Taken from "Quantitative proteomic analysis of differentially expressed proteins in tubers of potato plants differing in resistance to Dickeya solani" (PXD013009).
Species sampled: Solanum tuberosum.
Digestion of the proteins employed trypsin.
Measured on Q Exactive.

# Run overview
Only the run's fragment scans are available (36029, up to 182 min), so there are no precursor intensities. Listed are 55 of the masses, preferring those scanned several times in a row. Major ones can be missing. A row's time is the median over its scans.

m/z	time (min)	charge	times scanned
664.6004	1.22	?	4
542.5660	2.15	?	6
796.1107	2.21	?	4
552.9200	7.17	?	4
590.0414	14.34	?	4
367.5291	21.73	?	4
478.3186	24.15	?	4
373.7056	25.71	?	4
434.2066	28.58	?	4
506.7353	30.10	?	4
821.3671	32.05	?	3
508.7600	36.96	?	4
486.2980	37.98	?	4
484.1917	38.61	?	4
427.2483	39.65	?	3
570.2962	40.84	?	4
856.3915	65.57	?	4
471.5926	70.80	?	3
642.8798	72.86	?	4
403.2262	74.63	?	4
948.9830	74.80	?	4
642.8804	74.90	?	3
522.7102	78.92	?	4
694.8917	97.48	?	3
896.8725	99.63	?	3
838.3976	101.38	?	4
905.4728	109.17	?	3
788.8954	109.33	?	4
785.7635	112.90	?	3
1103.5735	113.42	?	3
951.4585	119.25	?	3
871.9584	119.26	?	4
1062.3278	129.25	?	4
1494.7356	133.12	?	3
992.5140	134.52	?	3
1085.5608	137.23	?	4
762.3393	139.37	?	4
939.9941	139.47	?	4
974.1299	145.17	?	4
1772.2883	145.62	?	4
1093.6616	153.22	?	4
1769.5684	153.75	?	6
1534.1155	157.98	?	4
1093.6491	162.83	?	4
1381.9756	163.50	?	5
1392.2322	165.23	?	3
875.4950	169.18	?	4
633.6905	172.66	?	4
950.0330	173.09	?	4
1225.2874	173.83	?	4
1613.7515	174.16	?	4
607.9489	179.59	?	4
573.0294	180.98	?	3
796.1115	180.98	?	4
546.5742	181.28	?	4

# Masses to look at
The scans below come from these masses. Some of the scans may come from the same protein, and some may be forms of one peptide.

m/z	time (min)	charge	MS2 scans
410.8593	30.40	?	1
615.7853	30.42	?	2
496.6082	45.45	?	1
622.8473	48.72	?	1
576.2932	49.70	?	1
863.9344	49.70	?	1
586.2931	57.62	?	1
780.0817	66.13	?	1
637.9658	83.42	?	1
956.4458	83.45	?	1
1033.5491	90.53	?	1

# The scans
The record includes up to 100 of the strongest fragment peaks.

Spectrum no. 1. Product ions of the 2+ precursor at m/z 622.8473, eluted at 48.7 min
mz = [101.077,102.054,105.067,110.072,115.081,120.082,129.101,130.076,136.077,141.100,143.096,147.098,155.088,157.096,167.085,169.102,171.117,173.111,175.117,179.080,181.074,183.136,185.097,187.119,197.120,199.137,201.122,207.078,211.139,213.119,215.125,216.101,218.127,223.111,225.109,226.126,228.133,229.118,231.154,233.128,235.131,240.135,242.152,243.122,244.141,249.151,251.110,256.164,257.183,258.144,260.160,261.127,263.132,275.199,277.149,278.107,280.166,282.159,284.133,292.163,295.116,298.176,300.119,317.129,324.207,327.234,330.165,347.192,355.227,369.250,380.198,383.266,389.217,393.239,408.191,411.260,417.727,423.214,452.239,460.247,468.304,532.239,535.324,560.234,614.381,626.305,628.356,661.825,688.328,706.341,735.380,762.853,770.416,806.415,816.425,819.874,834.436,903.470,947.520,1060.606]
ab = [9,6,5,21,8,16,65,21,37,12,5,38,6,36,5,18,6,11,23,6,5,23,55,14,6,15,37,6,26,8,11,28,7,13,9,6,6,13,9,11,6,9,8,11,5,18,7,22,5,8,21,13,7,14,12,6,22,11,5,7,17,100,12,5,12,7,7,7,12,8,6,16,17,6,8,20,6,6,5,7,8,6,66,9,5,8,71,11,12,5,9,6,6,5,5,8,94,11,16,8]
Proposed peptide: SPLLPSDPYKK - 0.80; anything else - 0.20
Source protein: Glutathione S-transferase (LOC102602024, M1B690), if the peptide is right
Annotation:
  129.10 y1-H2O
  136.08 imm Y
  157.10 a2
  280.17 b3-H2O
  298.18 b3
  300.12 internal PSD
  383.27 a4
  389.22 internal PYK
  411.26 b4
  535.32 y4
  560.23 internal PSDPY
  688.33 internal PSDPYK
  816.43 y7-H2O
  834.44 y7
  947.52 y8
  1060.61 y9

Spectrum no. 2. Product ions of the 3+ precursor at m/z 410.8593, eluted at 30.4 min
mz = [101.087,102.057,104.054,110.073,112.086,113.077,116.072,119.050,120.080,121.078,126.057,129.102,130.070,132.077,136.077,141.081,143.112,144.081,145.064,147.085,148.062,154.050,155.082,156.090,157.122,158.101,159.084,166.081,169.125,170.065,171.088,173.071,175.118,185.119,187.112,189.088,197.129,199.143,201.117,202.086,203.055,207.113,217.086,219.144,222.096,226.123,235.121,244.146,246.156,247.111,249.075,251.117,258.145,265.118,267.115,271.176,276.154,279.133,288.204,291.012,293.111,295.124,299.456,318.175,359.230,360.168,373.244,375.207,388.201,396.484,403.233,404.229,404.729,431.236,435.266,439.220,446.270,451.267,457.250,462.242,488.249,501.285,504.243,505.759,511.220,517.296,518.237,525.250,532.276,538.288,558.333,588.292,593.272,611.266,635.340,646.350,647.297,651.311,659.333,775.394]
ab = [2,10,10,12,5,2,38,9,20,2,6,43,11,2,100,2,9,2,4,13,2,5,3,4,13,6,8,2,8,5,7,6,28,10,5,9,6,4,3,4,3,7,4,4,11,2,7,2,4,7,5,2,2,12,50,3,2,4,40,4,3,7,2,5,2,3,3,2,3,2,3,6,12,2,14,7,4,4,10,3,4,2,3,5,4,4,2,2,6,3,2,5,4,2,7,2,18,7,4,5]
Proposed peptide: YEYKDEDLR - 0.99
Source protein: a variant or close relative of Glutathione S-transferase (LOC102602024, M1B690)
Annotation:
  112.09 imm R-NH3
  136.08 imm Y
  175.12 y1
  265.12 a2
  271.18 y2-NH3
  288.20 y2
  293.11 b2
  388.20 y6++
  403.23 y3
  525.25 y8-H2O++
  532.28 y4
  647.30 y5
  775.39 y6

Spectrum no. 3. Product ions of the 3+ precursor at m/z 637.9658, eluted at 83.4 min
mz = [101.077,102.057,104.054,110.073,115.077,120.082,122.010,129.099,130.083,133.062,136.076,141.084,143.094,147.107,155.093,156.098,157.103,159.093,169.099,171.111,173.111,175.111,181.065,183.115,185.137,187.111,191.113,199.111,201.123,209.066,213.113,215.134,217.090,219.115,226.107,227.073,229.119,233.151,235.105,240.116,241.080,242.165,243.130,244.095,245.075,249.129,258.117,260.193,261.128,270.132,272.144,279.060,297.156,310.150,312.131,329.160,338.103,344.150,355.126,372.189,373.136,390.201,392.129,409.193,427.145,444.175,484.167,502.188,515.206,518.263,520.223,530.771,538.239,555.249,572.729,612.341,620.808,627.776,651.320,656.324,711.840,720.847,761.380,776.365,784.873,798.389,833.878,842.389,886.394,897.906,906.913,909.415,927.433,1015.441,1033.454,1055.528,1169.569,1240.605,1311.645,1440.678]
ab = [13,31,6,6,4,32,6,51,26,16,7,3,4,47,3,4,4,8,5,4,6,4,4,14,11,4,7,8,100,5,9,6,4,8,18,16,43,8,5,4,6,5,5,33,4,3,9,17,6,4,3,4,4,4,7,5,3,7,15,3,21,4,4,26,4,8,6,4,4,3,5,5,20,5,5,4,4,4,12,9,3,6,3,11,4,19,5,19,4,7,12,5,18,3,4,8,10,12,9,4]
Proposed peptide: VEDQEAANKEFIEC(+45.99)LK - 0.99
Source protein: a variant or close relative of Glutathione S-transferase (LOC102602024, M1B690)
Annotation:
  102.06 imm E
  120.08 imm F
  201.12 a2
  229.12 b2
  244.10 internal DQ
  245.08 internal ED
  260.19 y2
  344.15 b3
  355.13 internal EDQ-H2O
  372.19 internal NKE
  373.14 internal EDQ
  390.20 internal EFI
  392.13 internal IEC(+45.99)
  409.19 y3
  444.18 internal DQEA
  520.22 y4-H2O
  538.24 y4
  620.81 y10++
  651.32 y5
  656.32 y11++
  711.84 y12-H2O++
  720.85 y12++
  776.37 y13-NH3++
  784.87 y13++
  798.39 y6
  833.88 y14-NH3++
  842.39 y14++
  897.91 y15-H2O++
  906.91 y15++
  909.42 y7-H2O
  927.43 y7
  1055.53 y8
  1169.57 y9
  1240.61 y10
  1311.65 y11
  1440.68 y12

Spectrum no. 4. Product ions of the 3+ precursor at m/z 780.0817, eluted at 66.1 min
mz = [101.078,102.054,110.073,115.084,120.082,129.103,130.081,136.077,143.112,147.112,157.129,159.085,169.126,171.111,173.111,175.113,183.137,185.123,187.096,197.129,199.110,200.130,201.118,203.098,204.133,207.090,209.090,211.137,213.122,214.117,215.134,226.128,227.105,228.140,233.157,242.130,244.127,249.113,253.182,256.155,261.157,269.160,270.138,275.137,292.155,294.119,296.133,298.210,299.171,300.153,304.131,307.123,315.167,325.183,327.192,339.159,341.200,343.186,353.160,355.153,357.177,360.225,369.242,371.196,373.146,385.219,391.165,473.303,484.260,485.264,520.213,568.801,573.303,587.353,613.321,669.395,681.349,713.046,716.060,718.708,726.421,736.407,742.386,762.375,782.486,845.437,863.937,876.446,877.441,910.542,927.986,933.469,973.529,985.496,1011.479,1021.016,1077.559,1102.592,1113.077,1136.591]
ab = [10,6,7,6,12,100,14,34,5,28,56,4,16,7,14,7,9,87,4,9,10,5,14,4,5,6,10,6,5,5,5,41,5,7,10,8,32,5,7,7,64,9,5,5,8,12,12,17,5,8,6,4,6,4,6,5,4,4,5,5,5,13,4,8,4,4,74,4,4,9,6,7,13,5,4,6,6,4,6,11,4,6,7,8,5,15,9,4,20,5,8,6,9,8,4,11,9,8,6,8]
Proposed peptide: IALADKGIQYEYKEENLVNK - 0.99
Source protein: Glutathione S-transferase (LOC102602024, M1B690)
Annotation:
  102.05 imm E
  129.10 y1-H2O
  136.08 imm Y
  147.11 y1
  244.13 y2-NH3
  261.16 y2
  298.21 b3
  299.17 internal GIQ
  300.15 internal LAD
  315.17 internal ADK
  357.18 internal ENL
  360.23 y3
  473.30 y4
  568.80 y9++
  587.35 y5
  669.40 b7
  718.71 y18+++
  742.39 y19+++
  782.49 b8
  845.44 y7
  863.94 y14++
  876.45 b15++
  910.54 b9
  927.99 y15++
  933.47 b16++
  973.53 y8
  985.50 y16++
  1021.02 y17++
  1077.56 y18++
  1113.08 y19++
  1136.59 y9

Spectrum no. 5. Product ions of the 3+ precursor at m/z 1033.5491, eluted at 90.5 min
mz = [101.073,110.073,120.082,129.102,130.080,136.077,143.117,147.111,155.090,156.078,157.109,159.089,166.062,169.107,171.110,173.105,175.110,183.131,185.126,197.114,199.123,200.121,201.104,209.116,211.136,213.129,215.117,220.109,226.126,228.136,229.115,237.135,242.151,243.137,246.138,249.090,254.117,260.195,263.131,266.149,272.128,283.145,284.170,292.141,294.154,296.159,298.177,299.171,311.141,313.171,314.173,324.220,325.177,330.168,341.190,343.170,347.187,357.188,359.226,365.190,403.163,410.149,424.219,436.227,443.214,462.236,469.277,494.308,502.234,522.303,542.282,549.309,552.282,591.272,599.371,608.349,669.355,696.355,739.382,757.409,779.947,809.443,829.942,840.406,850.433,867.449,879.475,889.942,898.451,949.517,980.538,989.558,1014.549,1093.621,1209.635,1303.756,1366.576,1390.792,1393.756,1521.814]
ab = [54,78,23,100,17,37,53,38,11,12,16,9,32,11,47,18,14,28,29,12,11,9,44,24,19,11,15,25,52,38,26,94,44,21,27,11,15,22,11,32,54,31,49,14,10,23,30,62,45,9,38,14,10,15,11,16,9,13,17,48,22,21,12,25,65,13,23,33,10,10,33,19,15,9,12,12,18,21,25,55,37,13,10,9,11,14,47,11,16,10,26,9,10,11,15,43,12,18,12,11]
Proposed peptide: GIQYEYKEENLVNKSPLLLQMNPIHK - 0.99
Source protein: Glutathione S-transferase (LOC102602024, M1B690)
Annotation:
  110.07 imm H
  129.10 y1-H2O
  136.08 imm Y
  143.12 a2
  147.11 y1
  171.11 b2
  284.17 y2
  298.18 internal SPL
  299.17 b3
  462.24 b4
  494.31 y4
  591.27 b5
  608.35 y5
  739.38 y6
  850.43 y7-NH3
  867.45 y7
  889.94 b15-NH3++
  898.45 b15++
  980.54 y8
  1093.62 y9
  1303.76 y11
  1390.79 y12

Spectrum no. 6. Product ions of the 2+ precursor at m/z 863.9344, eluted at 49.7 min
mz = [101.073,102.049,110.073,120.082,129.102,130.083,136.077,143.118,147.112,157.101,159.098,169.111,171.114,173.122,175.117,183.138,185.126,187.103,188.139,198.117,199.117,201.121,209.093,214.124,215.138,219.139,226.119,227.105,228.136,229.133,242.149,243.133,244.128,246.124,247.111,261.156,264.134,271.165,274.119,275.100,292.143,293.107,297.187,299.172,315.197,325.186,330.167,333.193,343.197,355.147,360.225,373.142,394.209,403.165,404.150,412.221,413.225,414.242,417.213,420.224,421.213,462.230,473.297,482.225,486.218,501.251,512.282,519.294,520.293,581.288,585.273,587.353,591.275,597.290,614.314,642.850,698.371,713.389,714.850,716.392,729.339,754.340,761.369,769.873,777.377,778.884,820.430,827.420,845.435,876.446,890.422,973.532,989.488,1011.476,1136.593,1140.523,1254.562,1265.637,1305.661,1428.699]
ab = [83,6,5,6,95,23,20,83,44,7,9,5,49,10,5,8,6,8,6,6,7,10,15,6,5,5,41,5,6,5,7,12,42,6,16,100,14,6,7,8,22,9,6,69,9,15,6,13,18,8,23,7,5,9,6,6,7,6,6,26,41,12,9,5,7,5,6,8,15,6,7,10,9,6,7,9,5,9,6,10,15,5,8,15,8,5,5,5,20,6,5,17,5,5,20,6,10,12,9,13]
Relative to scan 4, this peptide measures about 611.37 Da lighter. Recurring here: that scan's y1, y2, y3, y5, y7, y8 and y9. Shifted by that mass: scan 4's b8 to 171.11 (b2 here), b9 to 299.17 (b3 here).
Proposed peptide: GIQYEYKEENLVNK - 0.99
Source protein: Glutathione S-transferase (LOC102602024, M1B690)
Annotation:
  129.10 y1-H2O
  136.08 imm Y
  143.12 a2
  147.11 y1
  171.11 b2
  228.14 internal NL
  242.15 internal IQ
  244.13 y2-NH3
  261.16 y2
  299.17 b3
  343.20 y3-NH3
  360.23 y3
  462.23 b4
  486.22 internal EENL
  587.35 y5
  591.28 b5
  714.85 y11++
  716.39 y6
  754.34 b6
  769.87 y12-H2O++
  778.88 y12++
  827.42 y7-H2O
  845.44 y7
  973.53 y8
  1011.48 b8
  1136.59 y9
  1140.52 b9
  1254.56 b10
  1265.64 y10
  1428.70 y11

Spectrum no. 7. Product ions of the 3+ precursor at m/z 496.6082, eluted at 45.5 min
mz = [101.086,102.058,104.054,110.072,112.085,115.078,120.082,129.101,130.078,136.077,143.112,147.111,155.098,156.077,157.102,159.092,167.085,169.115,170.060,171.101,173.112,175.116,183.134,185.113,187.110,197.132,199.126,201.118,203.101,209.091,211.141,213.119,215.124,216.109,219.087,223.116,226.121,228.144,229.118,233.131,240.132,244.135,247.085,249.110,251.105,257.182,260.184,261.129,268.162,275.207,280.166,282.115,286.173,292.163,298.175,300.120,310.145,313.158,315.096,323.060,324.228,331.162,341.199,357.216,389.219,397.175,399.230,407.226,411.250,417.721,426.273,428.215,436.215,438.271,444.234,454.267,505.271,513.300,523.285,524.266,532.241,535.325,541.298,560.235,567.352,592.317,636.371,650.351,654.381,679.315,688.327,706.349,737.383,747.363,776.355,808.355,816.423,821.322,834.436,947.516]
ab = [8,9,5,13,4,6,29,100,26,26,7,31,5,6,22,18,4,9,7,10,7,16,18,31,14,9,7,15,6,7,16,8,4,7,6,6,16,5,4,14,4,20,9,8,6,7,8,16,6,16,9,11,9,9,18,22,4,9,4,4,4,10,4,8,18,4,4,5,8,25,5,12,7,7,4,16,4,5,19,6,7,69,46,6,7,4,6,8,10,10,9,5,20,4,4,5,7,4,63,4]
Proposed peptide: DKSPLLPSDPYKK - 0.99
Source protein: Glutathione S-transferase (LOC102602024, M1B690)
Annotation:
  129.10 y1-H2O
  136.08 imm Y
  147.11 y1
  226.12 b2-H2O
  268.16 y4++
  275.21 y2
  280.17 internal SPL-H2O
  298.18 internal SPL
  300.12 internal PSD
  324.23 internal PLL
  331.16 b3
  389.22 internal PYK
  417.72 y7++
  426.27 internal KSPL
  428.22 b4
  438.27 y3
  513.30 a5
  523.29 b5-H2O
  524.27 b5-NH3
  535.33 y4
  541.30 b5
  560.24 internal PSDPY
  636.37 b6-H2O
  650.35 y5
  654.38 b6
  688.33 internal PSDPYK
  737.38 y6
  816.42 y7-H2O
  834.44 y7
  947.52 y8

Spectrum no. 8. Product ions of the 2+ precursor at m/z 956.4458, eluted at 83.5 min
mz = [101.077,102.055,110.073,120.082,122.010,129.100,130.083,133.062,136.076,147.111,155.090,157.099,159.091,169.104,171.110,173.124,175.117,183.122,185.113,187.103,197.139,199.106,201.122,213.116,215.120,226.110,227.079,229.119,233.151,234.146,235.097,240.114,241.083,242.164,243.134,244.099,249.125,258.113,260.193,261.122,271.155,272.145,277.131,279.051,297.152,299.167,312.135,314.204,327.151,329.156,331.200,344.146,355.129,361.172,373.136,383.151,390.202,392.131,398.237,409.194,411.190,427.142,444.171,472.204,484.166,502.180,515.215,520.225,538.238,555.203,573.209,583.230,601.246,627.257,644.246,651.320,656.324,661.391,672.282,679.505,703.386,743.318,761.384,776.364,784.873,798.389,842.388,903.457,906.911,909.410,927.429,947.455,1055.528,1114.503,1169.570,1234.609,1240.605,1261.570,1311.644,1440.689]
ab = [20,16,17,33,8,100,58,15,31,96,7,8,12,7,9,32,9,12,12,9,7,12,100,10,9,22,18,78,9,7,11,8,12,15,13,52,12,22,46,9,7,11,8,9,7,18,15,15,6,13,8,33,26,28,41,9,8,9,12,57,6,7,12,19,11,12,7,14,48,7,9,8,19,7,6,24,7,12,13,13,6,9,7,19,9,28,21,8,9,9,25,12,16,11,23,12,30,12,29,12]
Same neutral mass as scan 3, at another charge and at about the same time. The peaks in common include that scan's y9, y10, y11, y11++, y12, y13++, y14++ and y15++.
Proposed peptide: VEDQEAANKEFIEC(+45.99)LK - 0.99
Source protein: a variant or close relative of Glutathione S-transferase (LOC102602024, M1B690)
Annotation:
  102.06 imm E
  120.08 imm F
  147.11 y1
  201.12 a2
  229.12 b2
  243.13 internal IE
  344.15 b3
  373.14 internal EDQ
  390.20 internal EFI
  392.13 internal IEC(+45.99)
  409.19 y3
  444.17 internal DQEA
  472.20 b4
  502.18 internal EDQE
  520.23 y4-H2O
  538.24 y4
  583.23 b5-H2O
  601.25 b5
  651.32 y5
  656.32 y11++
  672.28 b6
  743.32 b7
  776.36 y13-NH3++
  784.87 y13++
  798.39 y6
  842.39 y14++
  906.91 y15++
  927.43 y7
  1055.53 y8
  1114.50 b10
  1169.57 y9
  1240.61 y10
  1261.57 b11
  1311.64 y11
  1440.69 y12

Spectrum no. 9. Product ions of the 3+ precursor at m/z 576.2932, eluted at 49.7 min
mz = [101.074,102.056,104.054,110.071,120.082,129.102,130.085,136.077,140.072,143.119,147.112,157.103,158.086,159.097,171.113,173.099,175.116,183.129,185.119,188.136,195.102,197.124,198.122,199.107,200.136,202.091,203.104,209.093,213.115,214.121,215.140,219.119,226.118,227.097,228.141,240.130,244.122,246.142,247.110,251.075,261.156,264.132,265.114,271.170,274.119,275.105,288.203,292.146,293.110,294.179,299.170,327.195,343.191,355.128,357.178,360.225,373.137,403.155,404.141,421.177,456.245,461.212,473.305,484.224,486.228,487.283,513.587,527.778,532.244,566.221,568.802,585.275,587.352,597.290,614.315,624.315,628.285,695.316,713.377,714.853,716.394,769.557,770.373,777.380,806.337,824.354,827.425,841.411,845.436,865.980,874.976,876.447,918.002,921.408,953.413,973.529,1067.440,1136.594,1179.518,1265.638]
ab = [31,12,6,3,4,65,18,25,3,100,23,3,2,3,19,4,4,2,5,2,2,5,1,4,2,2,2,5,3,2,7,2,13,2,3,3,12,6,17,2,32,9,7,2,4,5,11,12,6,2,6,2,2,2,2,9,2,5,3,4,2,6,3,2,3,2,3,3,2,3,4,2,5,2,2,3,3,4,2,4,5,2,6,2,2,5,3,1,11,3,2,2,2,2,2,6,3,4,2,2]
The same neutral mass as scan 6, in a different charge state and at about the same time. Shared peaks include that scan's y3, y5, y6, y7, y8, y9, y10 and y11++.
Proposed peptide: GIQYEYKEENLVNK - 0.99
Source protein: Glutathione S-transferase (LOC102602024, M1B690)
Annotation:
  102.06 imm E
  129.10 y1-H2O
  130.09 y1-NH3
  136.08 imm Y
  143.12 a2
  147.11 y1
  171.11 b2
  261.16 y2
  294.18 y5++
  299.17 b3
  357.18 internal ENL
  360.23 y3
  373.14 internal EEN
  456.25 internal ENLV
  473.31 y4
  568.80 y9++
  587.35 y5
  624.32 y10-H2O++
  714.85 y11++
  716.39 y6
  770.37 y12-NH3++
  827.43 y7-H2O
  845.44 y7
  973.53 y8
  1136.59 y9
  1265.64 y10

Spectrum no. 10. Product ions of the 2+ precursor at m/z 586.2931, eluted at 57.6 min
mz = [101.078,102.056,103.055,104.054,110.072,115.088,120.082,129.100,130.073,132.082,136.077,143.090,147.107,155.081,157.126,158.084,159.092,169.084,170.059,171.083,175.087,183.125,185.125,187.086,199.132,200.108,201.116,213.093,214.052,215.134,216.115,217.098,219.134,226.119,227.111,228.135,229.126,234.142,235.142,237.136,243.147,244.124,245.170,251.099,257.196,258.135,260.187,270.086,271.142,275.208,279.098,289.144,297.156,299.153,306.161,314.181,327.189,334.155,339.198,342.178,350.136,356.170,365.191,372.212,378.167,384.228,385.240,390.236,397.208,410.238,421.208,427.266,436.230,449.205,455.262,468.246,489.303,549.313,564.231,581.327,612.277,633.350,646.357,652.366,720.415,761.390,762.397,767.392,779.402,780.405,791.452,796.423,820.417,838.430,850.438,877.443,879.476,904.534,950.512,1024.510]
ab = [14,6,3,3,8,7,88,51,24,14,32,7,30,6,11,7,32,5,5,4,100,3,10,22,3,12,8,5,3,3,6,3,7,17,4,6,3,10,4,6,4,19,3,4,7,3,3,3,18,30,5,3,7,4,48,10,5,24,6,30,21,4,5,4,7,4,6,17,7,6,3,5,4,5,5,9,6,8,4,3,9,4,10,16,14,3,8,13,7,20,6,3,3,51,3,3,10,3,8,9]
Proposed peptide: FWADYVDKK - 0.99
Source protein: Glutathione S-transferase (LOC102602024, M1B690)
Annotation:
  120.08 imm F
  136.08 imm Y
  159.09 imm W
  257.20 y2-H2O
  275.21 y2
  306.16 a2
  334.16 b2
  350.14 internal ADY
  378.17 internal DYV
  390.24 y3
  449.21 internal ADYV
  489.30 y4
  652.37 y5
  767.39 y6
  820.42 y7-H2O
  838.43 y7
  1024.51 y8

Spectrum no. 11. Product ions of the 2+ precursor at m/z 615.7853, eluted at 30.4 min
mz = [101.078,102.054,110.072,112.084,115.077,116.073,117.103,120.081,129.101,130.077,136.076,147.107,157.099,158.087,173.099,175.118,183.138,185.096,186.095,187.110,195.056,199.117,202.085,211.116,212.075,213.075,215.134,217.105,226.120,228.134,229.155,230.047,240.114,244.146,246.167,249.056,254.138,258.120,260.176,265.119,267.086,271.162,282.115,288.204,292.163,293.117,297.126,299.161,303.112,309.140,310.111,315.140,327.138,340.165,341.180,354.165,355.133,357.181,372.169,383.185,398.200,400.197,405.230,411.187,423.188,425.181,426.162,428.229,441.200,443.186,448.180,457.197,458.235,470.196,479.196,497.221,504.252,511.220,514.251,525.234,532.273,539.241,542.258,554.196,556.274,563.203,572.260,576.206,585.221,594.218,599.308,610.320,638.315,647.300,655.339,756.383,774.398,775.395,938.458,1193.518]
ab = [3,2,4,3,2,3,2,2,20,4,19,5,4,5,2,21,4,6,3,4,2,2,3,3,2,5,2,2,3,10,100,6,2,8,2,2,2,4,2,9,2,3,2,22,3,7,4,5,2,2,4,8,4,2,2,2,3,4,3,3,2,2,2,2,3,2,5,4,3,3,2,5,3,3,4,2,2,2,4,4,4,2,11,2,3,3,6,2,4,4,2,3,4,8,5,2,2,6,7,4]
Same neutral mass as scan 2, at another charge and at about the same time. The peaks in common include scan 2's y1, y2, y4, y5 and y6.
Proposed peptide: YEYKDEDLR - 0.99
Source protein: a variant or close relative of Glutathione S-transferase (LOC102602024, M1B690)
Annotation:
  102.05 imm E
  136.08 imm Y
  175.12 y1
  265.12 a2
  288.20 y2
  532.27 y4
  647.30 y5
  775.40 y6
  938.46 y7

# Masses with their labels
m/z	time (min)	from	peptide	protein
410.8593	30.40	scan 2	YEYKDEDLR	a variant or close relative of Glutathione S-transferase (M1B690)
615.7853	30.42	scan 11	YEYKDEDLR	a variant or close relative of Glutathione S-transferase (M1B690)
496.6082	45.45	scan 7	DKSPLLPSDPYKK	Glutathione S-transferase (M1B690)
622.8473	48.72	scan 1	SPLLPSDPYKK (uncertain)	Glutathione S-transferase (M1B690), if the peptide is right
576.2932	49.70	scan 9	GIQYEYKEENLVNK	Glutathione S-transferase (M1B690)
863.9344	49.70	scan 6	GIQYEYKEENLVNK	Glutathione S-transferase (M1B690)
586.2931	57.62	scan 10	FWADYVDKK	Glutathione S-transferase (M1B690)
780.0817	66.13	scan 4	IALADKGIQYEYKEENLVNK	Glutathione S-transferase (M1B690)
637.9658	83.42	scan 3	VEDQEAANKEFIEC(+45.99)LK	a variant or close relative of Glutathione S-transferase (M1B690)
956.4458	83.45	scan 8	VEDQEAANKEFIEC(+45.99)LK	a variant or close relative of Glutathione S-transferase (M1B690)
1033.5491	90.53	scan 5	GIQYEYKEENLVNKSPLLLQMNPIHK	Glutathione S-transferase (M1B690)

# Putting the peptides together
- Scans 2, 3, 4, 5, 6, 7, 8, 9, 10 and 11: 7 peptides of Glutathione S-transferase (LOC102602024, M1B690) or of its close relatives. Scan 1 may belong here too.